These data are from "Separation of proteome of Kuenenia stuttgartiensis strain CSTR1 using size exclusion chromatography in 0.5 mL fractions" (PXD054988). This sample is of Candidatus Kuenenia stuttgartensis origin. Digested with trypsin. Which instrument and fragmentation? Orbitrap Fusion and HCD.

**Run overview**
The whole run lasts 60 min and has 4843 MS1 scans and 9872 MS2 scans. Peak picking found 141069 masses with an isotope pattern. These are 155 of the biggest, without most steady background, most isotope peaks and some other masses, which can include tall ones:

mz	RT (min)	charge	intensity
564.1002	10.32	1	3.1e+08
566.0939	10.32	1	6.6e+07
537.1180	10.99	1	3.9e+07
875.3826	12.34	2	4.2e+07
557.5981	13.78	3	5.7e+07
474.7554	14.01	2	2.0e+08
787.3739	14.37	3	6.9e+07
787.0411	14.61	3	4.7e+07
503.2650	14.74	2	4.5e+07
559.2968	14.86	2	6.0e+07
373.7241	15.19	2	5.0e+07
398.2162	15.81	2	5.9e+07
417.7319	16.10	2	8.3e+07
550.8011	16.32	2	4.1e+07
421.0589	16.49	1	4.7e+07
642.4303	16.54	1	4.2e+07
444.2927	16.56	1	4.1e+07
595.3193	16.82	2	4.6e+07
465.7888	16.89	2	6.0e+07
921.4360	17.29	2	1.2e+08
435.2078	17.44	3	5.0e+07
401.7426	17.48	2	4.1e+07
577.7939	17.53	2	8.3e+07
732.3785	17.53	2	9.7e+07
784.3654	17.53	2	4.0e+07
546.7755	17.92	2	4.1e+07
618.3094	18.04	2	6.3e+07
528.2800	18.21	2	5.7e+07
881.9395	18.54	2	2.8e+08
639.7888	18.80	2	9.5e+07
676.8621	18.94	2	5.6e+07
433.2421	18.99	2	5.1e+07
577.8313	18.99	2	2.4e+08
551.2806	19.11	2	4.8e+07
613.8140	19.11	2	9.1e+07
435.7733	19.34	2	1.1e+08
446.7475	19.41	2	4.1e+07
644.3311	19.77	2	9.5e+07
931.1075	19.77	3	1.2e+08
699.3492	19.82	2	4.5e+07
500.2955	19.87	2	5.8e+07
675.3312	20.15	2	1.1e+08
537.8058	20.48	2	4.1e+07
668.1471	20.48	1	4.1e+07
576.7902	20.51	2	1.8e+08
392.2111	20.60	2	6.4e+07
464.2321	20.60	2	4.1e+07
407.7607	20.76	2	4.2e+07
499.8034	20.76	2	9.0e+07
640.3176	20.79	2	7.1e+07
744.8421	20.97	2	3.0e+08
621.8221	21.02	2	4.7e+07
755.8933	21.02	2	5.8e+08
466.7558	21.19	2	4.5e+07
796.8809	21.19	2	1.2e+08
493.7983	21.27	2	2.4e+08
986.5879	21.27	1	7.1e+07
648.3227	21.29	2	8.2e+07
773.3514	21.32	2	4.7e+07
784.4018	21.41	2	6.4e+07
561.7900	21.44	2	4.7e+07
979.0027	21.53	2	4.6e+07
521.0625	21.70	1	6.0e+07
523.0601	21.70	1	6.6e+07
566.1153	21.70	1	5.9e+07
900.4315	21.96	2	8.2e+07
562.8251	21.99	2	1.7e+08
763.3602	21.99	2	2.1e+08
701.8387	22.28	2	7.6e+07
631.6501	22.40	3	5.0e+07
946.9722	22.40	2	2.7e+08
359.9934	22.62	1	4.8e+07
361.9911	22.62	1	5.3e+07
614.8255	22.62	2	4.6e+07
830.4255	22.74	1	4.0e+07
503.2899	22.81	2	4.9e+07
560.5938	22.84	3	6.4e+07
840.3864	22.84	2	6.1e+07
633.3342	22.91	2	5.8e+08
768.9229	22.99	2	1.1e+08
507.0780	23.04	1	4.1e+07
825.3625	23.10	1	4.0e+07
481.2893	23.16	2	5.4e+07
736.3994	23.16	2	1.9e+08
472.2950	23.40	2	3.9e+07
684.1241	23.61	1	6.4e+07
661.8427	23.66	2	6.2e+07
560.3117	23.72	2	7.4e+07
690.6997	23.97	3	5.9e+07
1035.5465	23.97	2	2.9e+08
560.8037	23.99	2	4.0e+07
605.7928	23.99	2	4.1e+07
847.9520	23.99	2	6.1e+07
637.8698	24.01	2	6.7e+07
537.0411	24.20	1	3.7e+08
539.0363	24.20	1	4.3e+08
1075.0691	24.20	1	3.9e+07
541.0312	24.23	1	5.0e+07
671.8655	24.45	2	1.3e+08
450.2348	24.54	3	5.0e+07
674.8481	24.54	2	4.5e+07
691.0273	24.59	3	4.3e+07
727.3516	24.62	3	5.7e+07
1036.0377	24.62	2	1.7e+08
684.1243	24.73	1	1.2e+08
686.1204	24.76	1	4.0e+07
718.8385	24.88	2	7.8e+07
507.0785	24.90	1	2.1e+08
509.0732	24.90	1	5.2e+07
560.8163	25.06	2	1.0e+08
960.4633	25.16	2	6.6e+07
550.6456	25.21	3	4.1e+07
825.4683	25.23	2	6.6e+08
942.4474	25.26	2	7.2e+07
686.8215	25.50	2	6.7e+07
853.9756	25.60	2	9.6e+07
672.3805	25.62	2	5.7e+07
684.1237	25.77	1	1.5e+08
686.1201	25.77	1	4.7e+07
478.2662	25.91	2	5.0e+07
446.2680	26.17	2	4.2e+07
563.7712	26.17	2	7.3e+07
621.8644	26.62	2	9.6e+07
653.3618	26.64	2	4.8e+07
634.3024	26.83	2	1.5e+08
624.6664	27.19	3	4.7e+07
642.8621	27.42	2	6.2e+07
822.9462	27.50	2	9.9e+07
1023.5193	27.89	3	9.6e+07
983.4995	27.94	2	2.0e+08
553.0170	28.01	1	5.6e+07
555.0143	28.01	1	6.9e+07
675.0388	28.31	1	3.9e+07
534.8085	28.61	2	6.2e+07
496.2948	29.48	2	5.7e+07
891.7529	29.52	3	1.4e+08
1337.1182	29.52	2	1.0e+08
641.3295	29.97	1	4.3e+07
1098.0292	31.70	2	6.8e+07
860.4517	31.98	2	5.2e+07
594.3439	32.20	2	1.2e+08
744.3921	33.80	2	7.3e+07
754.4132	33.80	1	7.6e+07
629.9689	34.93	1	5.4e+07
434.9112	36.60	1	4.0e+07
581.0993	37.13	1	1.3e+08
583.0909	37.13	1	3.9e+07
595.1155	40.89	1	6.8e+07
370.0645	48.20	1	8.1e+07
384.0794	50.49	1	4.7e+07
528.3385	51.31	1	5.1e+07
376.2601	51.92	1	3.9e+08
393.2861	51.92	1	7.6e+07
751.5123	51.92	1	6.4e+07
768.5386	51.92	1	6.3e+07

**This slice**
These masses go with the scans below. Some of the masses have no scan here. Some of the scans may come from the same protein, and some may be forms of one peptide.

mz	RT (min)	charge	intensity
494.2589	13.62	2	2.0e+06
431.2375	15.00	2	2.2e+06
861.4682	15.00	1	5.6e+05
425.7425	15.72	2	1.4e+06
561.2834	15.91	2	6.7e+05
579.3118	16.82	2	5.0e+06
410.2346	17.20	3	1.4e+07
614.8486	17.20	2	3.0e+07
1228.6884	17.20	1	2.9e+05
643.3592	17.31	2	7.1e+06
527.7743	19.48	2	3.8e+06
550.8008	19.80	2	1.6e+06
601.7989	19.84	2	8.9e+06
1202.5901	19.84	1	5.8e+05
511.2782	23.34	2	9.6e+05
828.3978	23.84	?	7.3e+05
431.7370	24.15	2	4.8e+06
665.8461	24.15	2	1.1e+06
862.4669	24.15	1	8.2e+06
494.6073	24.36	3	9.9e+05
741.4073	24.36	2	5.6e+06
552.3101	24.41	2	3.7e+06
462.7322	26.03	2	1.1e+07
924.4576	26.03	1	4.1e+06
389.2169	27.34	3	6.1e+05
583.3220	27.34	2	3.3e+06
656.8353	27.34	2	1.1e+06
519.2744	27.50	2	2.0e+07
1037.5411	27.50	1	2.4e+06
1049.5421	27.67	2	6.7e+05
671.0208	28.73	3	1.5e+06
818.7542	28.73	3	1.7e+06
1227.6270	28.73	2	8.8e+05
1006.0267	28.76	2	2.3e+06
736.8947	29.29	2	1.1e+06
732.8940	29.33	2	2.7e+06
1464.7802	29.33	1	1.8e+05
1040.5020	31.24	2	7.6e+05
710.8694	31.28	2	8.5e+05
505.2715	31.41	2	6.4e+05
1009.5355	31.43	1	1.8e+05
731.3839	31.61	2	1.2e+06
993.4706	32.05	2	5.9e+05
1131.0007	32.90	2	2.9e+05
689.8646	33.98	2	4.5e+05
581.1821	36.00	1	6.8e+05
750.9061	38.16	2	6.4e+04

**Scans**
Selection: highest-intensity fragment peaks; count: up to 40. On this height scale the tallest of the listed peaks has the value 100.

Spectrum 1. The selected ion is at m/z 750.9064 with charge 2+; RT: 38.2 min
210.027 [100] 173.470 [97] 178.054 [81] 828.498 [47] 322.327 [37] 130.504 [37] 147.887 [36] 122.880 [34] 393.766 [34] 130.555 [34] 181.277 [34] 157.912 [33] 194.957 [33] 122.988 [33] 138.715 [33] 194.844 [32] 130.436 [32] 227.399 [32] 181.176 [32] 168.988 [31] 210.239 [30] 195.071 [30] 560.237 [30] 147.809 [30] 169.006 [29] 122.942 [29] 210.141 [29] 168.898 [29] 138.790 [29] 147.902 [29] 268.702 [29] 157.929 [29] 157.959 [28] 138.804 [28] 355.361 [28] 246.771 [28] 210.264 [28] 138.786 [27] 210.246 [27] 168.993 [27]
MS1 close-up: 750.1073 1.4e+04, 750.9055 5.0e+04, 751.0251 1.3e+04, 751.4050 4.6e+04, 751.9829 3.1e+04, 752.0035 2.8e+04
Putative peptide: [-17.0265]-QVGEYIVSLLPGSR - 60% or something unlisted - 40%
Protein: Lipid-A-disaccharide synthase (lpxB, Q1Q4V1, Kuenenia stuttgartiensis), if the peptide is right
Peak labels:
560.237 → b5
828.498 → y8

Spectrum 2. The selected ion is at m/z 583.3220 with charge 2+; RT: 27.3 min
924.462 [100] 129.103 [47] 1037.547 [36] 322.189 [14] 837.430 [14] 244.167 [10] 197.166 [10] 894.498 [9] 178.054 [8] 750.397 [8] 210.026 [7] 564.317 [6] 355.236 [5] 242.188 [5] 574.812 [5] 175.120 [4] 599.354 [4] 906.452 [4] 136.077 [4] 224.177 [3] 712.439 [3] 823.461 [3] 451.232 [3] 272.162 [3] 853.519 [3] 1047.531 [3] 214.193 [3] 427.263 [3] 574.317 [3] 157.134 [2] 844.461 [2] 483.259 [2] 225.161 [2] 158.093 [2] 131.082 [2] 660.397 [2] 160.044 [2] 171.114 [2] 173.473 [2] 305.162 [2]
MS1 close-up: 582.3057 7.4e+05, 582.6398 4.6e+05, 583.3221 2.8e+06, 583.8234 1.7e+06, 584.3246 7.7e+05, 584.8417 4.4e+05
Putative peptide: KISSWLEFR - 99%
Protein: Small ribosomal subunit protein uS4 (rpsD, A0A2C9CID0, Kuenenia stuttgartiensis)
Peak labels:
158.093 → y1-NH3
175.120 → y1
214.193 → a2
224.177 → b2-H2O
225.161 → b2-NH3
242.188 → b2
305.162 → y2-NH3
322.189 → y2
451.232 → y3
564.317 → y4
574.317 → p-H2O++
574.812 → p-NH3++
750.397 → y5
837.430 → y6
844.461 → b7
906.452 → y7-H2O
924.462 → y7
1037.547 → y8

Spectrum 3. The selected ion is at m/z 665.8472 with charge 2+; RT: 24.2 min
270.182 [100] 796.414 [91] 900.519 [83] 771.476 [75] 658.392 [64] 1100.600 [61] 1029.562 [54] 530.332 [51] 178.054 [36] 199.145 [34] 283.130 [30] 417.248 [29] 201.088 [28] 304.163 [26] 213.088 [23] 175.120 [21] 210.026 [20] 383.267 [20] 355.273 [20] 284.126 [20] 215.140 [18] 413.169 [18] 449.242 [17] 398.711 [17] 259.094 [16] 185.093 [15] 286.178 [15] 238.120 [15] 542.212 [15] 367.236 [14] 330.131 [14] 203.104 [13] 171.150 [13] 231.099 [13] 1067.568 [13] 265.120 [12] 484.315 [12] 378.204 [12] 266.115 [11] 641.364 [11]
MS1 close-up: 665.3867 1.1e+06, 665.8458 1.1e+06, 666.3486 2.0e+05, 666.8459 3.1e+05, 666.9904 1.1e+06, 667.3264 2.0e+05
Putative peptide: ETAEELQLLER - 99%
Protein: Arsenite methyltransferase (kustc0972, Q1PWV4, Kuenenia stuttgartiensis)
Peak labels:
175.120 → y1
201.088 → internal AE
203.104 → a2
213.088 → b2-H2O
231.099 → b2
259.094 → internal EE
284.126 → b3-H2O
304.163 → y2
330.131 → internal AEE
413.169 → b4-H2O
417.248 → y3
530.332 → y4
542.212 → b5-H2O
641.364 → y5-NH3
658.392 → y5
771.476 → y6
900.519 → y7
1029.562 → y8
1100.600 → y9

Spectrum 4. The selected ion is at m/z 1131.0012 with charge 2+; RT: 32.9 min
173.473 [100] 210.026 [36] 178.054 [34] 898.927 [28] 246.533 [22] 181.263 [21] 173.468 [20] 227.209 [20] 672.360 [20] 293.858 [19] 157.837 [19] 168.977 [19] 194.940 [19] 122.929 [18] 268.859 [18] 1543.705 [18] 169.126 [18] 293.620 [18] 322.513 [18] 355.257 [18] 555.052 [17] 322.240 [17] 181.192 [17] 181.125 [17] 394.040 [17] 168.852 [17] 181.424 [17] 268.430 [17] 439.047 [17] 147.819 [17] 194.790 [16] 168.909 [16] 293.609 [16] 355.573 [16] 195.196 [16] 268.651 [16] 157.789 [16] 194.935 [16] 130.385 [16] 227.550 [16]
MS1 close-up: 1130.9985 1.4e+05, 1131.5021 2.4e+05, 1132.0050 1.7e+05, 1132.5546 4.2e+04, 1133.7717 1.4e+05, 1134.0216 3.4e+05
Putative peptide: DYGEPGVFMSFEETPEDLAK - 60% or something unlisted - 40%
Protein: non-specific serine/threonine protein kinase (kaiC, Q1PYB2, Kuenenia stuttgartiensis), if the peptide is right
Peak labels:
672.360 → y6
898.927 → y16++
1543.705 → y13

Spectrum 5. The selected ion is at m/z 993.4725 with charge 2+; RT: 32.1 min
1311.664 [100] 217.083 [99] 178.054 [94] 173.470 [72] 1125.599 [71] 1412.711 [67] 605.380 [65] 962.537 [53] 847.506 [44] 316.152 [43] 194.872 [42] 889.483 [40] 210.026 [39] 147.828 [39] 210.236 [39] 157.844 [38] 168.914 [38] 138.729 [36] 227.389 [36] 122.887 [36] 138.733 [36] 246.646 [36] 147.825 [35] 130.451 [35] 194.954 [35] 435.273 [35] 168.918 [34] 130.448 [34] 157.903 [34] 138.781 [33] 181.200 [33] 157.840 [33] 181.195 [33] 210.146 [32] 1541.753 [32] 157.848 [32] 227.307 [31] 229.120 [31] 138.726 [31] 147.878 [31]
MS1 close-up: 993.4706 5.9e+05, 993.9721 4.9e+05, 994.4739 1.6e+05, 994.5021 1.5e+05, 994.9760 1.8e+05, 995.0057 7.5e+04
Putative peptide: SEVEETGEYDLEGLFIR - 99%
Protein: non-specific serine/threonine protein kinase (kaiC, Q1PYB2, Kuenenia stuttgartiensis)
Peak labels:
217.083 → b2
316.152 → b3
435.273 → y3
605.380 → y5
847.506 → y7
962.537 → y8
1125.599 → y9
1311.664 → y11
1412.711 → y12
1541.753 → y13

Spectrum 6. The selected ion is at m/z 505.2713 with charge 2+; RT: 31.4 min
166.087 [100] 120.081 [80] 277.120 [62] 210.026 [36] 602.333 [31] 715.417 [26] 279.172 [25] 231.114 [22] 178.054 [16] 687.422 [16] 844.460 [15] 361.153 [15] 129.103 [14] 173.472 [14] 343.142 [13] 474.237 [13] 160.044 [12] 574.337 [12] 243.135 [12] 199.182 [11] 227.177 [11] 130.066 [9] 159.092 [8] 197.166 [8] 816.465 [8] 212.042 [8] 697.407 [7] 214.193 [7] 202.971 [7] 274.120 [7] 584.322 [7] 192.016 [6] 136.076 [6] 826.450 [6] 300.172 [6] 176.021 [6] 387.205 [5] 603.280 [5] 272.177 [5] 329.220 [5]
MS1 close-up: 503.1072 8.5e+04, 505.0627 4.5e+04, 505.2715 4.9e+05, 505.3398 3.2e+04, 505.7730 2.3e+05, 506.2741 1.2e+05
Putative peptide: KISSWLEF - 95%
Protein: Small ribosomal subunit protein uS4 (rpsD, A0A2C9CID0, Kuenenia stuttgartiensis)
Peak labels:
120.081 → imm F
159.092 → imm W
166.087 → y1
214.193 → a2
243.135 → internal LE
272.177 → internal WL-CO
274.120 → internal SW
277.120 → y2-H2O
300.172 → internal WL
329.220 → b3
343.142 → internal SSW-H2O
361.153 → internal SSW
387.205 → internal SWL
474.237 → internal ISSW
574.337 → a5
584.322 → b5-H2O
602.333 → b5
687.422 → a6
697.407 → b6-H2O
715.417 → b6
816.465 → a7
826.450 → b7-H2O
844.460 → b7

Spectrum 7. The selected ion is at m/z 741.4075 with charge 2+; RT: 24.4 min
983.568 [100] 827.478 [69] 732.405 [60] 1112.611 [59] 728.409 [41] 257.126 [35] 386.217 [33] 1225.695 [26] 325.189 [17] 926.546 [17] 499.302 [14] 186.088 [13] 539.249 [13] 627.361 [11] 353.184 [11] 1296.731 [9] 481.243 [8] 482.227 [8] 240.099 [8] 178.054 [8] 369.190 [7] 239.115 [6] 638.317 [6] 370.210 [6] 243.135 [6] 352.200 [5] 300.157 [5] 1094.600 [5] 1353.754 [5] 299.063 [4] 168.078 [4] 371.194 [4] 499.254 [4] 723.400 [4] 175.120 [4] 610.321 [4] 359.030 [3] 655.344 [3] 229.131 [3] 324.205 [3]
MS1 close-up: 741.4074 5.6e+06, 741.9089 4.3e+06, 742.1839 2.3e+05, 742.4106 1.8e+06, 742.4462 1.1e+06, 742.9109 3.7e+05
Putative peptide: QGALEGVVTQLPNR - 99%
Protein: Small ribosomal subunit protein uS4 (rpsD, A0A2C9CID0, Kuenenia stuttgartiensis)
Peak labels:
168.078 → b2-H2O
175.120 → y1
186.088 → b2
229.131 → a3
239.115 → b3-H2O
240.099 → b3-NH3
243.135 → internal LE
257.126 → b3
300.157 → internal LEG
325.189 → internal LPN
352.200 → b4-H2O
353.184 → b4-NH3
369.190 → y3-NH3
370.210 → b4
371.194 → internal GALE
386.217 → y3
481.243 → b5-H2O
482.227 → b5-NH3
499.254 → b5
499.302 → y4
539.249 → b6-NH3
627.361 → y5
638.317 → b7-NH3
655.344 → b7
728.409 → y6
732.405 → p-H2O++
827.478 → y7
926.546 → y8
983.568 → y9
1094.600 → y10-H2O
1112.611 → y10
1225.695 → y11
1296.731 → y12
1353.754 → y13

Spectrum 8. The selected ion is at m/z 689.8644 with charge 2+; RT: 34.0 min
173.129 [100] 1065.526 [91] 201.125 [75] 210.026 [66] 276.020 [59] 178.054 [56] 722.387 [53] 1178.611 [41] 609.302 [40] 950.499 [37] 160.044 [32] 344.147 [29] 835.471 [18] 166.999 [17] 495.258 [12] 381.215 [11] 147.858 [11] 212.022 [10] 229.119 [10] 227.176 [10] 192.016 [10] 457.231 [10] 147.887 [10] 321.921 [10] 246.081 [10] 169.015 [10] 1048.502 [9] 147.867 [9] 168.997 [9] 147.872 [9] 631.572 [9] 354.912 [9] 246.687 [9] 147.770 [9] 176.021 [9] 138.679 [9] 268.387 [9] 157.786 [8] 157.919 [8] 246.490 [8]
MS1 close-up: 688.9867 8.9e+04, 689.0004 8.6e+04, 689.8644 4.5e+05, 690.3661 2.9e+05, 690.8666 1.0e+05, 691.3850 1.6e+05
Putative peptide: SLIDDIINNYAK - 99%
Protein: Similar to catabolite gene activator (CAMP receptor protein, cAMP-regulatory protein) (crp, Q1PVG3, Kuenenia stuttgartiensis)
Peak labels:
173.129 → a2
201.125 → b2
227.176 → internal LI
229.119 → internal ID
344.147 → internal IDD
381.215 → y3
457.231 → internal LIDD
495.258 → y4
609.302 → y5
722.387 → y6
835.471 → y7
950.499 → y8
1048.502 → y9-NH3
1065.526 → y9
1178.611 → y10

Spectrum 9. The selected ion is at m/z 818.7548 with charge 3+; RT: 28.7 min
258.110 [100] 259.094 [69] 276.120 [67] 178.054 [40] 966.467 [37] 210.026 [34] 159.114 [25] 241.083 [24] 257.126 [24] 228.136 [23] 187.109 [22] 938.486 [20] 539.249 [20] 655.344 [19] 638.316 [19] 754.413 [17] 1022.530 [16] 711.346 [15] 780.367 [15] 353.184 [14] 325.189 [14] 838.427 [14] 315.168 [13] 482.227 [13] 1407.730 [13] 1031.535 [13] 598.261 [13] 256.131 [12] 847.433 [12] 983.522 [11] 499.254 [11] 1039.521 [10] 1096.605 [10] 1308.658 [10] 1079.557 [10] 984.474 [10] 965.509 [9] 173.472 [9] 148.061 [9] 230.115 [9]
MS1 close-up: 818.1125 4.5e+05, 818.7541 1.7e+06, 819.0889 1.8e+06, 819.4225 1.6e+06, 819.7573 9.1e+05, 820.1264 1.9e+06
Compared with scan 7, this peptide measures about 972.44 Da heavier. Shared peaks include scan 7's b3, b5 and b7.
Putative peptide: QGALEGVVTQLPNRDDISVSVQE - 90%
Protein: Small ribosomal subunit protein uS4 (rpsD, A0A2C9CID0, Kuenenia stuttgartiensis)
Peak labels:
148.061 → y1
159.114 → internal SV-CO
187.109 → internal SV
228.136 → internal VQ
230.115 → internal TQ
257.126 → b3
258.110 → y2-H2O
259.094 → y2-NH3
276.120 → y2
315.168 → internal SVQ
325.189 → internal LPN
353.184 → b4-NH3
482.227 → b5-NH3
499.254 → b5
539.249 → b6-NH3
598.261 → internal PNRDD
638.316 → b7-NH3
655.344 → b7
711.346 → internal PNRDDI
754.413 → b8
838.427 → b9-NH3
847.433 → b16++
938.486 → b18-H2O++
965.509 → b10-H2O
983.522 → b10
1031.535 → b20-H2O++
1096.605 → b11

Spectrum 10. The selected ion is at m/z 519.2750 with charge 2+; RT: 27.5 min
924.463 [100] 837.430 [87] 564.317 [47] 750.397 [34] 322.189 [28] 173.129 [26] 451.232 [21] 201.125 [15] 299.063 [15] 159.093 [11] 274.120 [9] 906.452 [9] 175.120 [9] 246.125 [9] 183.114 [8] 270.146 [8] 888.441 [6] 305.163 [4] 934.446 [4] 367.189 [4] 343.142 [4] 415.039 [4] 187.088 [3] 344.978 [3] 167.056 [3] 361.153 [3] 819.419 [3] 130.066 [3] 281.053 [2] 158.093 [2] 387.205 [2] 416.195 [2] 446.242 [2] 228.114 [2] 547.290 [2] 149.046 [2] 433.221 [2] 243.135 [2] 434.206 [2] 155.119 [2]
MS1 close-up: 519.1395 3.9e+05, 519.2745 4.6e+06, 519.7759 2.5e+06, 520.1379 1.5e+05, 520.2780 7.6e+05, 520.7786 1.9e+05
Against scan 2, the neutral mass is about 128.09 Da lighter. The peaks in common include scan 2's y1, y2, y3, y4, y5, y6 and y7.
Putative peptide: ISSWLEFR - 99%
Protein: Small ribosomal subunit protein uS4 (rpsD, A0A2C9CID0, Kuenenia stuttgartiensis)
Peak labels:
158.093 → y1-NH3
159.093 → imm W
173.129 → a2
175.120 → y1
183.114 → b2-H2O
201.125 → b2
243.135 → internal LE
246.125 → internal SW-CO
270.146 → b3-H2O
274.120 → internal SW
305.163 → y2-NH3
322.189 → y2
343.142 → internal SSW-H2O
361.153 → internal SSW
367.189 → y5-NH3++
387.205 → internal SWL
433.221 → y3-H2O
434.206 → y3-NH3
451.232 → y3
547.290 → y4-NH3
564.317 → y4
750.397 → y5
819.419 → y6-H2O
837.430 → y6
906.452 → y7-H2O
924.463 → y7

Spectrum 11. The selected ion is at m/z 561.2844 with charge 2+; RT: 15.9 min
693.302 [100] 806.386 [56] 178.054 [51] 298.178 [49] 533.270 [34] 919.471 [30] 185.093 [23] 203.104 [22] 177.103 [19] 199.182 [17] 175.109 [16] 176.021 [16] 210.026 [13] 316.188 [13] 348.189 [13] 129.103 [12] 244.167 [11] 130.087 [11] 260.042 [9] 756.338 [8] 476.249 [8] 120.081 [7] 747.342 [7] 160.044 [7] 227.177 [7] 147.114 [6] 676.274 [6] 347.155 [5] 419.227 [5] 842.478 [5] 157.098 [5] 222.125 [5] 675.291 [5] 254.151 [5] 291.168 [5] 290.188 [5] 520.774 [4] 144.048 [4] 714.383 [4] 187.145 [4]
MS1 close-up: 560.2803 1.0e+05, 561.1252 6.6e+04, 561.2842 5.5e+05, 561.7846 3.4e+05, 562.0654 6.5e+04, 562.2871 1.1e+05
Putative peptide: TTLIC[+57.0215]GGAGSGK - 99%
Protein: non-specific serine/threonine protein kinase (kaiC, Q1PYB2, Kuenenia stuttgartiensis)
Peak labels:
129.103 → y1-H2O
130.087 → y1-NH3
147.114 → y1
175.109 → a2
185.093 → b2-H2O
199.182 → internal LI-CO
203.104 → b2
227.177 → internal LI
291.168 → y3
298.178 → b3-H2O
316.188 → b3
347.155 → y8++
348.189 → y4
419.227 → y5
476.249 → y6
533.270 → y7
675.291 → y8-H2O
676.274 → y8-NH3
693.302 → y8
806.386 → y9
919.471 → y10

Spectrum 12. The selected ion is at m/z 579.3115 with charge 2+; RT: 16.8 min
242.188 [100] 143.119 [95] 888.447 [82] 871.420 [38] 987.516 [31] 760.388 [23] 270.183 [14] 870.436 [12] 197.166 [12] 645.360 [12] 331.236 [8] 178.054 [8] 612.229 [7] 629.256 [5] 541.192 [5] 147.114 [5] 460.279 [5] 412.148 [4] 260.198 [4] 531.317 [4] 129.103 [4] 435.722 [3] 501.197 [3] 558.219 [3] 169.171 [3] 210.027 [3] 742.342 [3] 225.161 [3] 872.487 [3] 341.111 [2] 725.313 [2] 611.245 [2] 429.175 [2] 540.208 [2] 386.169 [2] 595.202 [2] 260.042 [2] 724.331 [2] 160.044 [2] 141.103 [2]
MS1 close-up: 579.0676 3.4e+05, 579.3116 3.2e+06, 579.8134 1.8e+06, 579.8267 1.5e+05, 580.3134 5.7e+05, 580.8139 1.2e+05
Putative peptide: [+57.0215]-LVQDNAEALK - 80% or something unlisted - 20%
Protein: Small ribosomal subunit protein uS4 (rpsD, A0A2C9CID0, Kuenenia stuttgartiensis), if the peptide is right
Peak labels:
129.103 → y1-H2O
143.119 → a1
147.114 → y1
242.188 → a2
260.198 → y2
270.183 → b2
331.236 → y3
386.169 → internal NAEA
429.175 → internal QDNA
435.722 → y8-H2O++
460.279 → y4
531.317 → y5
645.360 → y6
760.388 → y7
870.436 → y8-H2O
871.420 → y8-NH3
888.447 → y8
987.516 → y9

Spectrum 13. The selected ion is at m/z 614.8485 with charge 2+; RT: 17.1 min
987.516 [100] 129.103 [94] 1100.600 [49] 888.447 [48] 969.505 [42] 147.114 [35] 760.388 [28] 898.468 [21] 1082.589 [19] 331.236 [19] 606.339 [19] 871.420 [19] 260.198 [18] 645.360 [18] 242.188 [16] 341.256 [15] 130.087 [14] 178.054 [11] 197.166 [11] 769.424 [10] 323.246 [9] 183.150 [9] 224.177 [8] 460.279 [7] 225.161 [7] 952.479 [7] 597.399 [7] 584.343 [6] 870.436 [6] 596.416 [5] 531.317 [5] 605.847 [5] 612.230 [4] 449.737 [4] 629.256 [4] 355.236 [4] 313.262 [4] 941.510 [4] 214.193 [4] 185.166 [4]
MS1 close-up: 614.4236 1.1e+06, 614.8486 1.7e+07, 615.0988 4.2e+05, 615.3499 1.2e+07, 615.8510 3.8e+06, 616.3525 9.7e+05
Putative peptide: KLVQDNAEALK - 99%
Protein: Small ribosomal subunit protein uS4 (rpsD, A0A2C9CID0, Kuenenia stuttgartiensis)
Peak labels:
129.103 → y1-H2O
130.087 → y1-NH3
147.114 → y1
214.193 → a2
224.177 → b2-H2O
225.161 → b2-NH3
242.188 → b2
260.198 → y2
313.262 → a3
323.246 → b3-H2O
331.236 → y3
341.256 → b3
449.737 → b8++
460.279 → y4
531.317 → y5
584.343 → b5
605.847 → p-H2O++
606.339 → p-NH3++
645.360 → y6
760.388 → y7
769.424 → b7
870.436 → y8-H2O
871.420 → y8-NH3
888.447 → y8
898.468 → b8
941.510 → a9
952.479 → b9-NH3
969.505 → b9
987.516 → y9
1082.589 → b10
1100.600 → y10

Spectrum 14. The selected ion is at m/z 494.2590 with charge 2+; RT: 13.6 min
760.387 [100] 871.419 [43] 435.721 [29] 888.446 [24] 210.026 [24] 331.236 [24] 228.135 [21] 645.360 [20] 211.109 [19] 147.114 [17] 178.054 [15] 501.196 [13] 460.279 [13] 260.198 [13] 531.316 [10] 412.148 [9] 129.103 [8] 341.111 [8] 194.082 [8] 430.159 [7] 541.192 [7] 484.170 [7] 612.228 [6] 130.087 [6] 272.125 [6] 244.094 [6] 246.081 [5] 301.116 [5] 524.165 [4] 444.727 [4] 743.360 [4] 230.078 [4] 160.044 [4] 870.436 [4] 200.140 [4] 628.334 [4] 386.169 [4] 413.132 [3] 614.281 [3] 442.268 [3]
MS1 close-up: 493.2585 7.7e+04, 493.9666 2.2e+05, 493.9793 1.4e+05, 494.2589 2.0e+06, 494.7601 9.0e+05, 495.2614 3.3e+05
Relative to scan 13, this peptide measures about 241.18 Da lighter. Recurring here: that scan's y1, y2, y3, y4, y5, y6, y7 and y8.
Putative peptide: VQDNAEALK - 99%
Protein: Small ribosomal subunit protein uS4 (rpsD, A0A2C9CID0, Kuenenia stuttgartiensis)
Peak labels:
129.103 → y1-H2O
130.087 → y1-NH3
147.114 → y1
200.140 → a2
211.109 → b2-NH3
228.135 → b2
230.078 → internal DN
244.094 → internal QD
260.198 → y2
272.125 → internal AEA
301.116 → internal DNA
331.236 → y3
386.169 → internal NAEA
430.159 → internal DNAE
435.721 → y8-H2O++
442.268 → y4-H2O
444.727 → y8++
460.279 → y4
531.316 → y5
628.334 → y6-NH3
645.360 → y6
743.360 → y7-NH3
760.387 → y7
870.436 → y8-H2O
871.419 → y8-NH3
888.446 → y8

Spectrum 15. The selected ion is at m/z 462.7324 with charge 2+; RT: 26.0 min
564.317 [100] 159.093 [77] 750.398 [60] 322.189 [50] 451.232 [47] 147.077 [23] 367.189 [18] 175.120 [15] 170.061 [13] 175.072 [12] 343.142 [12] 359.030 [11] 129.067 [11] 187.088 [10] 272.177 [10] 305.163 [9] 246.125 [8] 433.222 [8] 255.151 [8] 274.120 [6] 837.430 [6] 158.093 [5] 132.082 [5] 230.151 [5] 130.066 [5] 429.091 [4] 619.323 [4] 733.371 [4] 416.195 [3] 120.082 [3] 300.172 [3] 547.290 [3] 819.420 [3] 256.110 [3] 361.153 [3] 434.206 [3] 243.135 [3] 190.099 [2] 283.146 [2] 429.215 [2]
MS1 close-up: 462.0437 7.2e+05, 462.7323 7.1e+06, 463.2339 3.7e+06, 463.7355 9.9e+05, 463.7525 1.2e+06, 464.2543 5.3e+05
Relative to scan 10, the neutral mass is about 113.09 Da lighter. Recurring here: scan 10's y1, y2, y3, y4, y5 and y6.
Putative peptide: SSWLEFR - 99%
Protein: Small ribosomal subunit protein uS4 (rpsD, A0A2C9CID0, Kuenenia stuttgartiensis)
Peak labels:
120.082 → imm F
147.077 → a2
158.093 → y1-NH3
159.093 → imm W
175.072 → b2
175.120 → y1
243.135 → internal LE
246.125 → internal SW-CO
256.110 → internal SW-H2O
272.177 → internal WL-CO
274.120 → internal SW
300.172 → internal WL
305.163 → y2-NH3
322.189 → y2
343.142 → b3-H2O
361.153 → b3
367.189 → y5-NH3++
429.215 → internal WLE
433.222 → y3-H2O
434.206 → y3-NH3
451.232 → y3
547.290 → y4-NH3
564.317 → y4
733.371 → y5-NH3
750.398 → y5
819.420 → y6-H2O
837.430 → y6

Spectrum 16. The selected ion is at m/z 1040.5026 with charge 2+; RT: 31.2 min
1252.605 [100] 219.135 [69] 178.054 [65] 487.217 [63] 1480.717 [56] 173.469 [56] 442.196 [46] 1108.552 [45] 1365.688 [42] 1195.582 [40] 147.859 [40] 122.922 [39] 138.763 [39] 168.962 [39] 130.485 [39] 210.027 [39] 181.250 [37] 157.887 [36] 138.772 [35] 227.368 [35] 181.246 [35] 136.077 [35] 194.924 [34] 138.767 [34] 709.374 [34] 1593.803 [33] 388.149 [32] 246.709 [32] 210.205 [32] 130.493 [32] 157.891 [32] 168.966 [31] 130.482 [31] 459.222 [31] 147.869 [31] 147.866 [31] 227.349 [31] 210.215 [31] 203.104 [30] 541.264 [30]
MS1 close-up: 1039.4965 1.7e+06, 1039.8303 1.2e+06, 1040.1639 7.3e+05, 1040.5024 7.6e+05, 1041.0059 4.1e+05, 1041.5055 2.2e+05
Putative peptide: SGENVLDLGSGGGIDC[+57.0215]FIAAK - 90%
Protein: Arsenite methyltransferase (kustc0972, Q1PWV4, Kuenenia stuttgartiensis)
Peak labels:
388.149 → b4
459.222 → a5
487.217 → b5
709.374 → y6
1108.552 → y11
1195.582 → y12
1252.605 → y13
1365.688 → y14
1480.717 → y15
1593.803 → y16

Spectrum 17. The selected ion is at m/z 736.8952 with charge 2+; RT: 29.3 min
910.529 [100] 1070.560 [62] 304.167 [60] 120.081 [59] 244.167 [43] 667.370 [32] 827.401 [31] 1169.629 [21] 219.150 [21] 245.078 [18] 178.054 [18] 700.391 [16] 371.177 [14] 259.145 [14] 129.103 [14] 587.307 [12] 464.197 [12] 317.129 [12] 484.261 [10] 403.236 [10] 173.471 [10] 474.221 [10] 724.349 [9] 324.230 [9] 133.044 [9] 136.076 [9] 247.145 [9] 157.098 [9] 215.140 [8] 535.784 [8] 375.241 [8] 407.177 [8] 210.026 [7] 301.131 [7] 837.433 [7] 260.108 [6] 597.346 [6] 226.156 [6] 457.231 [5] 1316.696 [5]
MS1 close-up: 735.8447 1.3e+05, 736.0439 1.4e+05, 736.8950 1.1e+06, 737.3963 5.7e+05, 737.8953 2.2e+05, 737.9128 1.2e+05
Putative peptide: GVFVC[+57.0215]PILIDDPK - 99%
Protein: Arsenite methyltransferase (kustc0972, Q1PWV4, Kuenenia stuttgartiensis)
Peak labels:
120.081 → imm F
129.103 → a2
133.044 → imm C(cam)
157.098 → b2
219.150 → internal VF-CO
226.156 → y2-H2O
244.167 → y2
247.145 → internal VF
260.108 → internal VC[+57.0215]
304.167 → b3
324.230 → internal PIL
371.177 → internal C[+57.0215]PI
375.241 → a4
403.236 → b4
407.177 → internal FVC[+57.0215]
457.231 → internal LIDD
474.221 → y4
484.261 → internal C[+57.0215]PIL
535.784 → y9++
587.307 → y5
667.370 → internal PILIDD
700.391 → y6
910.529 → y8
1070.560 → y9
1169.629 → y10
1316.696 → y11

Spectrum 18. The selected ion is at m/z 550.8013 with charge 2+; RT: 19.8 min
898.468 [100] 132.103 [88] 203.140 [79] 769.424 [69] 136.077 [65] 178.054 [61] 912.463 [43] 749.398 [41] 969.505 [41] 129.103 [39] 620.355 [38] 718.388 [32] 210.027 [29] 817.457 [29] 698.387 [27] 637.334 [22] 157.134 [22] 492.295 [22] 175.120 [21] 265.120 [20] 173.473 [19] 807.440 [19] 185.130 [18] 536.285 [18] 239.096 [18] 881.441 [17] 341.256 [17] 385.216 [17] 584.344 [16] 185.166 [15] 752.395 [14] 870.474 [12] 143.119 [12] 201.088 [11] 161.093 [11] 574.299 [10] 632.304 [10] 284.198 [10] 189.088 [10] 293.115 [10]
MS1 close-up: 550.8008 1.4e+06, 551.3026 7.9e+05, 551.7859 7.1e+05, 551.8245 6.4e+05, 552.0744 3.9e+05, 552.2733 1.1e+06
Relative to scan 13, the neutral mass is about 128.09 Da lighter. The peaks in common include that scan's b3, b5, b7, b8 and b9. Moved by the same mass: that scan's y2 to 132.103 (y1 here), y3 to 203.140 (y2 here).
Putative peptide: KLVQDNAEAL - 99%
Protein: Small ribosomal subunit protein uS4 (rpsD, A0A2C9CID0, Kuenenia stuttgartiensis)
Peak labels:
132.103 → y1
185.130 → y2-H2O
201.088 → internal AE
203.140 → y2
341.256 → b3
385.216 → b7++
584.344 → b5
698.387 → b6
752.395 → b7-NH3
769.424 → b7
870.474 → a8
881.441 → b8-NH3
898.468 → b8
969.505 → b9

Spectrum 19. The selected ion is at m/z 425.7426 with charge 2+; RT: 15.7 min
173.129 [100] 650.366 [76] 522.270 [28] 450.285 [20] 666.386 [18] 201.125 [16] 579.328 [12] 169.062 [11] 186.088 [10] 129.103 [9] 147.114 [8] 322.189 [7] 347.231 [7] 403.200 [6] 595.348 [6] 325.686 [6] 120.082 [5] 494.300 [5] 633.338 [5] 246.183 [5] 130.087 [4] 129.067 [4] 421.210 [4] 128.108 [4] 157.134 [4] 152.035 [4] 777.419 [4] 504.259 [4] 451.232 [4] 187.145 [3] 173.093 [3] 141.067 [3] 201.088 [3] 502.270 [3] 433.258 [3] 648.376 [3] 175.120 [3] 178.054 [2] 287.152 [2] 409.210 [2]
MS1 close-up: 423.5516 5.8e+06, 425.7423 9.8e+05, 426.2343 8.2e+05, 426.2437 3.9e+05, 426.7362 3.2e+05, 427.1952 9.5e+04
Putative peptide: SIAEFRK - 98%
Protein: Sec-independent protein translocase protein TatA (tatA, A0A2C9CLE5, Kuenenia stuttgartiensis)
Peak labels:
120.082 → imm F
129.103 → y1-H2O
130.087 → y1-NH3
147.114 → y1
173.093 → internal AE-CO
173.129 → a2
201.088 → internal AE
201.125 → b2
325.686 → y5++
433.258 → y3-NH3
450.285 → y3
504.259 → internal AEFR
579.328 → y4
633.338 → y5-NH3
650.366 → y5

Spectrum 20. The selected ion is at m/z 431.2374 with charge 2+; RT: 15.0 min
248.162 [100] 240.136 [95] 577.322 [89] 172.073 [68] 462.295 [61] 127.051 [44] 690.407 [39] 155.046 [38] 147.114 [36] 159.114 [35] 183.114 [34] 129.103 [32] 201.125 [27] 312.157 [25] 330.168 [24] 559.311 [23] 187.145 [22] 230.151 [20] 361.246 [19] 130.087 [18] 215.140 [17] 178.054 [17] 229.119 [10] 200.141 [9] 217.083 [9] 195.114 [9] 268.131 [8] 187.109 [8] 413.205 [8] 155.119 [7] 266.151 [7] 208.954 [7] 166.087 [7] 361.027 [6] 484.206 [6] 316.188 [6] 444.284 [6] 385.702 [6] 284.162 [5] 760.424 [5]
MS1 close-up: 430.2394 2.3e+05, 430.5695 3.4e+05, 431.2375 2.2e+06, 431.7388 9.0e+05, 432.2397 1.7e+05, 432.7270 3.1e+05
Putative peptide: GNIDTITK - 98%
Protein: Sec-independent protein translocase protein TatA (tatA, A0A2C9CLE5, Kuenenia stuttgartiensis)
Peak labels:
129.103 → y1-H2O
130.087 → y1-NH3
147.114 → y1
155.046 → b2-NH3
172.073 → b2
187.145 → internal TI-CO
201.125 → internal ID-CO
215.140 → internal TI
217.083 → internal DT
229.119 → internal ID
230.151 → y2-H2O
248.162 → y2
268.131 → b3-NH3
312.157 → internal IDT-H2O
316.188 → internal TIT
330.168 → internal IDT
361.246 → y3
444.284 → y4-H2O
462.295 → y4
484.206 → b5-NH3
559.311 → y5-H2O
577.322 → y5
690.407 → y6

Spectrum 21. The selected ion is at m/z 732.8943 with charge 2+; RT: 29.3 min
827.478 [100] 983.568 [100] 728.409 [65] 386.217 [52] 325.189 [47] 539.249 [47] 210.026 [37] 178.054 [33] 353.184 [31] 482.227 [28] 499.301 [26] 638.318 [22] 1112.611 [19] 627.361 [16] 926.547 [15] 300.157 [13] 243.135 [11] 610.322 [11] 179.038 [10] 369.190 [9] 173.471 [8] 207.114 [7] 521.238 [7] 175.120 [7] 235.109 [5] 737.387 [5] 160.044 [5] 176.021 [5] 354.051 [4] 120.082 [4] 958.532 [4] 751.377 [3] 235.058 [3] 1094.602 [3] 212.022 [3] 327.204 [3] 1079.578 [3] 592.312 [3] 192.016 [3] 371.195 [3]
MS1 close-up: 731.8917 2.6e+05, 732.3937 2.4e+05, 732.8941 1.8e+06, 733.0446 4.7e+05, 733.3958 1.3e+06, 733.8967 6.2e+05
Against scan 7, this peptide measures about 17.03 Da lighter. Recurring here: that scan's y3, y4, y5, y6, y7, y8, y9 and y10. Shifted by that mass: scan 7's b4 to 353.184, b5 to 482.227, b7 to 638.318.
Putative peptide: [-17.0265]-QGALEGVVTQLPNR - 99%
Protein: Small ribosomal subunit protein uS4 (rpsD, A0A2C9CID0, Kuenenia stuttgartiensis)
Peak labels:
175.120 → y1
243.135 → internal LE
300.157 → internal LEG
325.189 → a4
353.184 → b4
369.190 → y3-NH3
371.195 → internal GALE
386.217 → y3
482.227 → b5
499.301 → y4
521.238 → b6-H2O
539.249 → b6
610.322 → a7
627.361 → y5
638.318 → b7
728.409 → y6
737.387 → b8
827.478 → y7
926.547 → y8
983.568 → y9
1079.578 → b11
1094.602 → y10-H2O
1112.611 → y10

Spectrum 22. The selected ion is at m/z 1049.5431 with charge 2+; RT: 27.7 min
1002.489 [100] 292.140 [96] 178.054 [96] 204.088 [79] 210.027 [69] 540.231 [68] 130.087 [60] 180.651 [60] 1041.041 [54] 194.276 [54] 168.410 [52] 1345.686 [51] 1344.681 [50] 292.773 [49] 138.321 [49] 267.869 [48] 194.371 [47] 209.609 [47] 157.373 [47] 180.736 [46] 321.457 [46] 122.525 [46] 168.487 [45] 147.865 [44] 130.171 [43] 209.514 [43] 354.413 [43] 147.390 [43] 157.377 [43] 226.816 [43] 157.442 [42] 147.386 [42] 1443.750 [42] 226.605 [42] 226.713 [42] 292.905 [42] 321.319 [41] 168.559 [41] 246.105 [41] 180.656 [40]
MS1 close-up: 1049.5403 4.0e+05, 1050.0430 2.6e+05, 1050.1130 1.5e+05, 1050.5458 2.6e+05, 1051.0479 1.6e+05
Compared with scan 7, this peptide measures about 616.27 Da heavier. Moved by the same mass: that scan's y3 to 1002.489 (y9 here), y6 to 1344.681 (y12 here), y7 to 1443.750 (y13 here).
Putative peptide: QGALEGVVTQLPNRDDISVS - 60% or something unlisted - 40%
Protein: Small ribosomal subunit protein uS4 (rpsD, A0A2C9CID0, Kuenenia stuttgartiensis), if the peptide is right
Peak labels:
1002.489 → y9
1041.041 → p-NH3++
1344.681 → y12
1345.686 → y12 isotope
1443.750 → y13

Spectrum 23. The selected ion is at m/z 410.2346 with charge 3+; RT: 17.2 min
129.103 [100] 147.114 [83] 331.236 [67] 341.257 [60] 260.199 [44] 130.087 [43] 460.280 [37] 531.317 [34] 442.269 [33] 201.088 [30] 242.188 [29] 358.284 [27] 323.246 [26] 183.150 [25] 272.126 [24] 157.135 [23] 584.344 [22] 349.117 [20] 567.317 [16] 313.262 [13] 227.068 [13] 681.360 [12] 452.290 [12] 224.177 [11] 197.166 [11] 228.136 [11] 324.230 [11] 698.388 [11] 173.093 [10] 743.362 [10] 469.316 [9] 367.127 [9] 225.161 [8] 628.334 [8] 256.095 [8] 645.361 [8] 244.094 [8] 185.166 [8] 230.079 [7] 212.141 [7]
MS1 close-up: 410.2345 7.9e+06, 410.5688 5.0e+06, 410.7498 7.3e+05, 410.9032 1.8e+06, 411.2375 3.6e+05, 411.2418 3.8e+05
Same neutral mass as scan 13, at another charge and at about the same time. The peaks in common include scan 13's b3, b5, y1, y2, y3, y4, y5 and y6.
Putative peptide: KLVQDNAEALK - 99%
Protein: Small ribosomal subunit protein uS4 (rpsD, A0A2C9CID0, Kuenenia stuttgartiensis)
Peak labels:
129.103 → y1-H2O
130.087 → y1-NH3
147.114 → y1
173.093 → internal AE-CO
201.088 → internal AE
224.177 → b2-H2O
225.161 → b2-NH3
228.136 → internal VQ
230.079 → internal DN
242.188 → b2
244.094 → internal QD
260.199 → y2
272.126 → internal AEA
313.262 → a3
323.246 → b3-H2O
324.230 → b3-NH3
331.236 → y3
341.257 → b3
442.269 → y4-H2O
452.290 → b4-NH3
460.280 → y4
469.316 → b4
531.317 → y5
567.317 → b5-NH3
584.344 → b5
628.334 → y6-NH3
645.361 → y6
681.360 → b6-NH3
698.388 → b6
743.362 → y7-NH3

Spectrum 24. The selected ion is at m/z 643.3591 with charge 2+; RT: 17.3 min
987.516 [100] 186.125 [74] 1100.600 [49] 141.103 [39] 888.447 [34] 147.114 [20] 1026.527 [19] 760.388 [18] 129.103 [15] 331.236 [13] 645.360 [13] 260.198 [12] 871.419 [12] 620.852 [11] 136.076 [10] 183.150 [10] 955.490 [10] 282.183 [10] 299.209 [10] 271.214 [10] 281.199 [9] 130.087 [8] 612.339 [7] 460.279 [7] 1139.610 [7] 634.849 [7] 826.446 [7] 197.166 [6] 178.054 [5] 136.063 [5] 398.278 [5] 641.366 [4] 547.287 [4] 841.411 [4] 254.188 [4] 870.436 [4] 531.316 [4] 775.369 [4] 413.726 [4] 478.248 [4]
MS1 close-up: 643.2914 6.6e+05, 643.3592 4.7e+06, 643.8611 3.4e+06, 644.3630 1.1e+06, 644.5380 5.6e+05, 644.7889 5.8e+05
Relative to scan 13, this peptide measures about 57.02 Da heavier. Shared peaks include scan 13's y3, y4, y5, y6, y7, y8, y9 and y10. Shifted by that mass: scan 13's b2 to 299.209, b3 to 398.278, b5 to 641.366, b7 to 826.446, b8 to 955.490.
Putative peptide: [+57.0215]-KLVQDNAEALK - 75% or K[+57.0215]LVQDNAEALK - 10%
Localization is not certain.
Protein: Small ribosomal subunit protein uS4 (rpsD, A0A2C9CID0, Kuenenia stuttgartiensis)
Peak labels for the first candidate:
129.103 → y1-H2O
130.087 → y1-NH3
147.114 → y1
186.125 → b1
260.198 → y2
271.214 → a2
281.199 → b2-H2O
282.183 → b2-NH3
299.209 → b2
331.236 → y3
398.278 → b3
413.726 → b7++
460.279 → y4
478.248 → b8++
531.316 → y5
634.849 → p-NH3++
641.366 → b5
645.360 → y6
760.388 → y7
826.446 → b7
870.436 → y8-H2O
871.419 → y8-NH3
888.447 → y8
955.490 → b8
987.516 → y9
1026.527 → b9
1100.600 → y10
1139.610 → b10

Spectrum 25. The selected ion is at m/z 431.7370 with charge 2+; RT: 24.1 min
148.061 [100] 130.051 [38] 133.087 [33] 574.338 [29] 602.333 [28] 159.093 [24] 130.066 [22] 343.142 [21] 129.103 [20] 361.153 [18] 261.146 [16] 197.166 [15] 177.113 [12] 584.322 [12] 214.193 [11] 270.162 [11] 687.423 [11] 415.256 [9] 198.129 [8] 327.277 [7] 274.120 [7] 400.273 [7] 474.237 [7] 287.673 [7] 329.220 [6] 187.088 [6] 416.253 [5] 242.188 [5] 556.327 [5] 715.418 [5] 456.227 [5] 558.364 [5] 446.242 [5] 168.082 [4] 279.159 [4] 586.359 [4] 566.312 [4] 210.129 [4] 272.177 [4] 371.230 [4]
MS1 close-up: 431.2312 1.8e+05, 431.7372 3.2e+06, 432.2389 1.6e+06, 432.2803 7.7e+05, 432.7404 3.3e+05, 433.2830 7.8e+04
Against scan 6, the neutral mass is about 147.07 Da lighter. The peaks in common include that scan's b3, b5 and b6.
Putative peptide: KISSWLE - 98%
Protein: Small ribosomal subunit protein uS4 (rpsD, A0A2C9CID0, Kuenenia stuttgartiensis)
Peak labels:
130.051 → y1-H2O
148.061 → y1
159.093 → imm W
214.193 → a2
242.188 → b2
261.146 → y2
274.120 → internal SW
329.220 → b3
343.142 → internal SSW-H2O
361.153 → internal SSW
416.253 → b4
474.237 → internal ISSW
574.338 → a5
584.322 → b5-H2O
602.333 → b5
687.423 → a6
715.418 → b6

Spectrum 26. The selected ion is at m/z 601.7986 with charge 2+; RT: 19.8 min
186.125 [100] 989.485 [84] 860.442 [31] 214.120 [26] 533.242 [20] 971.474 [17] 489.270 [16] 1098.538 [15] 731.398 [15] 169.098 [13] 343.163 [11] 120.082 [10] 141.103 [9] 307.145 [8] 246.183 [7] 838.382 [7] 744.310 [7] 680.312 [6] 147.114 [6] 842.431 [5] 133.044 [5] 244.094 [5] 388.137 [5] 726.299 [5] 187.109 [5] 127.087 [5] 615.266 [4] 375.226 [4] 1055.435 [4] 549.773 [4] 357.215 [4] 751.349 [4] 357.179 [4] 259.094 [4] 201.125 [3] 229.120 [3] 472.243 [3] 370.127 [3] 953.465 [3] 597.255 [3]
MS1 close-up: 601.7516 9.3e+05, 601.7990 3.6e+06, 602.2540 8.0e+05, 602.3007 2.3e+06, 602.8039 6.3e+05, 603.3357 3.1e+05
Putative peptide: NVEEEINEVK - 99%
Protein: Sec-independent protein translocase protein TatA (tatA, A0A2C9CLE5, Kuenenia stuttgartiensis)
Peak labels:
147.114 → y1
186.125 → a2
201.125 → internal VE-CO
214.120 → b2
229.120 → internal VE
244.094 → internal NE
246.183 → y2
259.094 → internal EE
343.163 → b3
357.179 → internal EIN
357.215 → y3-H2O
370.127 → internal EEE-H2O
375.226 → y3
388.137 → internal EEE
472.243 → y4-NH3
489.270 → y4
731.398 → y6
842.431 → y7-H2O
860.442 → y7
971.474 → y8-H2O
989.485 → y8

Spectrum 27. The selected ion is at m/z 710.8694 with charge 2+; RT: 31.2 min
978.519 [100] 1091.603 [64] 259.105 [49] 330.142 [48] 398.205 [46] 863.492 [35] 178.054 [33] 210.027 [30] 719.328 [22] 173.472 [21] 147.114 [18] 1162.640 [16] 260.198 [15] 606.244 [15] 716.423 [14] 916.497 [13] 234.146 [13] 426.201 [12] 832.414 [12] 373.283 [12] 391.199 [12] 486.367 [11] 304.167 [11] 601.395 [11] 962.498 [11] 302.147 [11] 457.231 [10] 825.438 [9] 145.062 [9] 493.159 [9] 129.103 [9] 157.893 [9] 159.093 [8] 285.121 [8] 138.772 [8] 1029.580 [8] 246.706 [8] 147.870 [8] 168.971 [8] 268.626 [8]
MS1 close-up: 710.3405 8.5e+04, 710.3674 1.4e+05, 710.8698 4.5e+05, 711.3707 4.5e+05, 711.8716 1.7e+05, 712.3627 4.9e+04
Putative peptide: SGNALDFDDLLIK - 99%
Protein: DNA 3'-5' helicase (pcrA, Q1PY53, Kuenenia stuttgartiensis)
Peak labels:
129.103 → y1-H2O
145.062 → b2
147.114 → y1
259.105 → b3
260.198 → y2
302.147 → a4
330.142 → b4
373.283 → y3
426.201 → b5-NH3
457.231 → internal DDLL
486.367 → y4
493.159 → internal DFDD
601.395 → y5
716.423 → y6
863.492 → y7
978.519 → y8
1091.603 → y9
1162.640 → y10

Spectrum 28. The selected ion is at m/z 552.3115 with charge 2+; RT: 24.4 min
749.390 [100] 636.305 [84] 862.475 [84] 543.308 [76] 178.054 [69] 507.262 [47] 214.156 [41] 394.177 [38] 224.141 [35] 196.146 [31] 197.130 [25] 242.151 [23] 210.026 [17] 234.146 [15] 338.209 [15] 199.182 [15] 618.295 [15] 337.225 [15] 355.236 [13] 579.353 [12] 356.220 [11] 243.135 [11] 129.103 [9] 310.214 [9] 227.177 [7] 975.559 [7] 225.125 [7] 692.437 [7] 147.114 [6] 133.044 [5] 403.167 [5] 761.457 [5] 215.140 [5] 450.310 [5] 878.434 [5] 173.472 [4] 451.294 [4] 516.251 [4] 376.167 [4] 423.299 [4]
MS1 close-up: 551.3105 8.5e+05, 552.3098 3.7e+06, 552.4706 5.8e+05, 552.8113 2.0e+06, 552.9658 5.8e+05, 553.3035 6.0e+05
Putative peptide: QLIIELC[+57.0215]SK - 99%
Protein: Small ribosomal subunit protein uS4 (rpsD, A0A2C9CID0, Kuenenia stuttgartiensis)
Peak labels:
129.103 → y1-H2O
133.044 → imm C(cam)
147.114 → y1
199.182 → internal LI-CO
214.156 → a2
215.140 → internal IE-CO
224.141 → b2-H2O
225.125 → b2-NH3
227.177 → internal LI
234.146 → y2
242.151 → b2
243.135 → internal IE
337.225 → b3-H2O
338.209 → b3-NH3
355.236 → b3
356.220 → internal IIE
376.167 → y3-H2O
394.177 → y3
403.167 → internal ELC[+57.0215]
450.310 → b4-H2O
451.294 → b4-NH3
507.262 → y4
516.251 → internal IELC[+57.0215]
543.308 → p-H2O++
579.353 → b5-H2O
618.295 → y5-H2O
636.305 → y5
692.437 → b6-H2O
749.390 → y6
862.475 → y7
975.559 → y8

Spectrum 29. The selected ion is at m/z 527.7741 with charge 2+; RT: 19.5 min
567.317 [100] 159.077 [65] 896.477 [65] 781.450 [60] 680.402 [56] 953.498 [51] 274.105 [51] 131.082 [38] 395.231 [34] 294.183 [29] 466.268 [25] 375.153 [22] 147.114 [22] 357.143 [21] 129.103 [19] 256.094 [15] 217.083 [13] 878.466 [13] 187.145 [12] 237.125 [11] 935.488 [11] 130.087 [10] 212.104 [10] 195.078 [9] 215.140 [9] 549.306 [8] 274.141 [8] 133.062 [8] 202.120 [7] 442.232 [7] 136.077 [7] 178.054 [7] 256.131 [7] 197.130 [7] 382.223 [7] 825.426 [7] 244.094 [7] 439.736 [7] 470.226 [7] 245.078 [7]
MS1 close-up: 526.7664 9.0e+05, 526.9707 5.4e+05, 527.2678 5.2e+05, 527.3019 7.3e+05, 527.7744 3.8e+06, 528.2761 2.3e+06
Putative peptide: unassigned

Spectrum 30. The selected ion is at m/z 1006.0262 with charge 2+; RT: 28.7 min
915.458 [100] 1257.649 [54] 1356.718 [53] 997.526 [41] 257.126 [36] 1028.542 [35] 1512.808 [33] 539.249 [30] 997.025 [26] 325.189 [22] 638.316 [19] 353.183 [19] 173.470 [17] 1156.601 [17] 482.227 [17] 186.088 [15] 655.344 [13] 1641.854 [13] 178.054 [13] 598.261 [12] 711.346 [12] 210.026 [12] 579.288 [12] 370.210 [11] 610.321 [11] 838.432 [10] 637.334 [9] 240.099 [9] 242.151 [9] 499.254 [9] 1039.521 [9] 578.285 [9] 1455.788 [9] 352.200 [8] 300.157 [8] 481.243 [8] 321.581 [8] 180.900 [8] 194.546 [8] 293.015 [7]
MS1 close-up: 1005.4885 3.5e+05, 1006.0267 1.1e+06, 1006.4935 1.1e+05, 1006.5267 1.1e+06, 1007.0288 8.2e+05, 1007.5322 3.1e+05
Relative to scan 9, the neutral mass is about 443.20 Da lighter. The two peak together, so the shorter may have broken off the longer in the ion source. The peaks in common include scan 9's b3, b5 and b7.
Putative peptide: QGALEGVVTQLPNRDDISV - 99%
Protein: Small ribosomal subunit protein uS4 (rpsD, A0A2C9CID0, Kuenenia stuttgartiensis)
Peak labels:
186.088 → b2
240.099 → b3-NH3
242.151 → internal QL
257.126 → b3
300.157 → internal LEG
325.189 → internal LPN
352.200 → b4-H2O
353.183 → b4-NH3
370.210 → b4
481.243 → b5-H2O
482.227 → b5-NH3
499.254 → b5
539.249 → b6-NH3
598.261 → internal PNRDD
637.334 → b7-H2O
638.316 → b7-NH3
655.344 → b7
711.346 → internal PNRDDI
838.432 → b9-NH3
915.458 → y8
997.025 → p-H2O++
997.526 → p-NH3++
1028.542 → y9
1156.601 → y10
1257.649 → y11
1356.718 → y12
1455.788 → y13
1512.808 → y14
1641.854 → y15

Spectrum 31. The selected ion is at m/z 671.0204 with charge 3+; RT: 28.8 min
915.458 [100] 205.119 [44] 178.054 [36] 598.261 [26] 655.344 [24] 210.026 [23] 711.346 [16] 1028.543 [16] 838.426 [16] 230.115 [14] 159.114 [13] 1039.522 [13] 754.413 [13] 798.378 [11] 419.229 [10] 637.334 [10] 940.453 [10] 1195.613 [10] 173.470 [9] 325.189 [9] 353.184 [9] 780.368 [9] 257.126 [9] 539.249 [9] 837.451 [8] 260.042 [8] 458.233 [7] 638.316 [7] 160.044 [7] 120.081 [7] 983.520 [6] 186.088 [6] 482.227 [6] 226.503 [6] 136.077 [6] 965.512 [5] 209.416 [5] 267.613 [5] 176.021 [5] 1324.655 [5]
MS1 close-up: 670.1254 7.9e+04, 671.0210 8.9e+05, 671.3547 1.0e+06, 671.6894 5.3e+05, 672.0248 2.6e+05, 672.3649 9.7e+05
The same neutral mass as scan 30, in a different charge state and at about the same time. Shared peaks include scan 30's b2, b3, b7, y8 and y9.
Putative peptide: QGALEGVVTQLPNRDDISV - 90%
Protein: Small ribosomal subunit protein uS4 (rpsD, A0A2C9CID0, Kuenenia stuttgartiensis)
Peak labels:
186.088 → b2
205.119 → y2
230.115 → internal TQ
257.126 → b3
325.189 → internal LPN
353.184 → b4-NH3
458.233 → y8++
482.227 → b5-NH3
539.249 → b6-NH3
598.261 → internal PNRDD
637.334 → b7-H2O
638.316 → b7-NH3
655.344 → b7
711.346 → internal PNRDDI
754.413 → b8
837.451 → b9-H2O
915.458 → y8
965.512 → b10-H2O
983.520 → b10
1028.543 → y9

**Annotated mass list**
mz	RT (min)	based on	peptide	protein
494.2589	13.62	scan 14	VQDNAEALK	rpsD
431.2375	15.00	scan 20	GNIDTITK	tatA
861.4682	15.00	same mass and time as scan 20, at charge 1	GNIDTITK	tatA
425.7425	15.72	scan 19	SIAEFRK	tatA
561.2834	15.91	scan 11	TTLIC[+57.0215]GGAGSGK	kaiC
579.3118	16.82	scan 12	[+57.0215]-LVQDNAEALK (uncertain)	rpsD, if the peptide is right
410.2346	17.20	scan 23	KLVQDNAEALK	rpsD
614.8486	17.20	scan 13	KLVQDNAEALK	rpsD
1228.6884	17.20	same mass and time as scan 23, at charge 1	KLVQDNAEALK	rpsD
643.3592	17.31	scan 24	[+57.0215]-KLVQDNAEALK (site uncertain)	rpsD
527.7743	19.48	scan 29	unlabelled	-
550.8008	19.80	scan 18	KLVQDNAEAL	rpsD
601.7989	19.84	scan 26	NVEEEINEVK	tatA
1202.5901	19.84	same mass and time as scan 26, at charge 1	NVEEEINEVK	tatA
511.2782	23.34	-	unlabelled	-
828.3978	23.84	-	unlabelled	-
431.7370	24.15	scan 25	KISSWLE	rpsD
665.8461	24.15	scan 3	ETAEELQLLER	Arsenite methyltransferase (Q1PWV4)
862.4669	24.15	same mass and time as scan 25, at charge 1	KISSWLE	rpsD
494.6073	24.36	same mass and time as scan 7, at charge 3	QGALEGVVTQLPNR	rpsD
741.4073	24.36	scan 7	QGALEGVVTQLPNR	rpsD
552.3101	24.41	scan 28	QLIIELC[+57.0215]SK	rpsD
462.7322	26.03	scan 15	SSWLEFR	rpsD
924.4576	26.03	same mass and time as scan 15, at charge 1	SSWLEFR	rpsD
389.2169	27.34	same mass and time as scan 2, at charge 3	KISSWLEFR	rpsD
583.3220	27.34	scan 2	KISSWLEFR	rpsD
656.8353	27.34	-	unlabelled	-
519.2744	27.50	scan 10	ISSWLEFR	rpsD
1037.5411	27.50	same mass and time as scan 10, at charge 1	ISSWLEFR	rpsD
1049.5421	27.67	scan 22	QGALEGVVTQLPNRDDISVS (uncertain)	rpsD, if the peptide is right
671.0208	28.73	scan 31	QGALEGVVTQLPNRDDISV	rpsD
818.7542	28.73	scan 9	QGALEGVVTQLPNRDDISVSVQE	rpsD
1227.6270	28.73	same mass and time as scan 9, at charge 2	QGALEGVVTQLPNRDDISVSVQE	rpsD
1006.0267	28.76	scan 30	QGALEGVVTQLPNRDDISV	rpsD
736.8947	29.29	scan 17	GVFVC[+57.0215]PILIDDPK	Arsenite methyltransferase (Q1PWV4)
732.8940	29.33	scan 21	[-17.0265]-QGALEGVVTQLPNR	rpsD
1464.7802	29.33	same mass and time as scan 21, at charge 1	[-17.0265]-QGALEGVVTQLPNR	rpsD
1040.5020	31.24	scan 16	SGENVLDLGSGGGIDC[+57.0215]FIAAK	Arsenite methyltransferase (Q1PWV4)
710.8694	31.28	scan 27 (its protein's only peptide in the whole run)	SGNALDFDDLLIK	pcrA (rests on one peptide)
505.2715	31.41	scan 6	KISSWLEF	rpsD
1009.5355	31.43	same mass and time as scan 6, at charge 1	KISSWLEF	rpsD
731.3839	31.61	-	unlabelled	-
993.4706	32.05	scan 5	SEVEETGEYDLEGLFIR	kaiC
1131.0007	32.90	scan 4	DYGEPGVFMSFEETPEDLAK (uncertain)	kaiC, if the peptide is right
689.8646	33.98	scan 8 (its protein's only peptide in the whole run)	SLIDDIINNYAK	crp (rests on one peptide)
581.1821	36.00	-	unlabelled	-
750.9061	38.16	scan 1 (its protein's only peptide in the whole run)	[-17.0265]-QVGEYIVSLLPGSR (uncertain)	lpxB, if the peptide is right (rests on one peptide)

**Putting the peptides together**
- Scans 2, 6, 7, 9, 10, 13, 14, 15, 18, 21, 23, 24, 25, 28, 30 and 31: 12 peptides of Small ribosomal subunit protein uS4 (rpsD, A0A2C9CID0, Kuenenia stuttgartiensis). These scans cover residues 178-188 and 191-231 of its 231 residues. Scans 12 and 22 may belong here too.
- Scans 3, 16 and 17: 3 peptides of Arsenite methyltransferase (kustc0972, Q1PWV4, Kuenenia stuttgartiensis). These scans cover residues 132-142, 200-212 and 309-329 of its 563 residues.
- Scans 5 and 11: 2 peptides of non-specific serine/threonine protein kinase (kaiC, Q1PYB2, Kuenenia stuttgartiensis). These scans cover residues 34-45 and 106-122 of its 582 residues. Scan 4 may belong here too.
- Scans 19, 20 and 26: 3 peptides of Sec-independent protein translocase protein TatA (tatA, A0A2C9CLE5, Kuenenia stuttgartiensis). These scans cover residues 35-41, 45-54 and 58-65 of its 69 residues.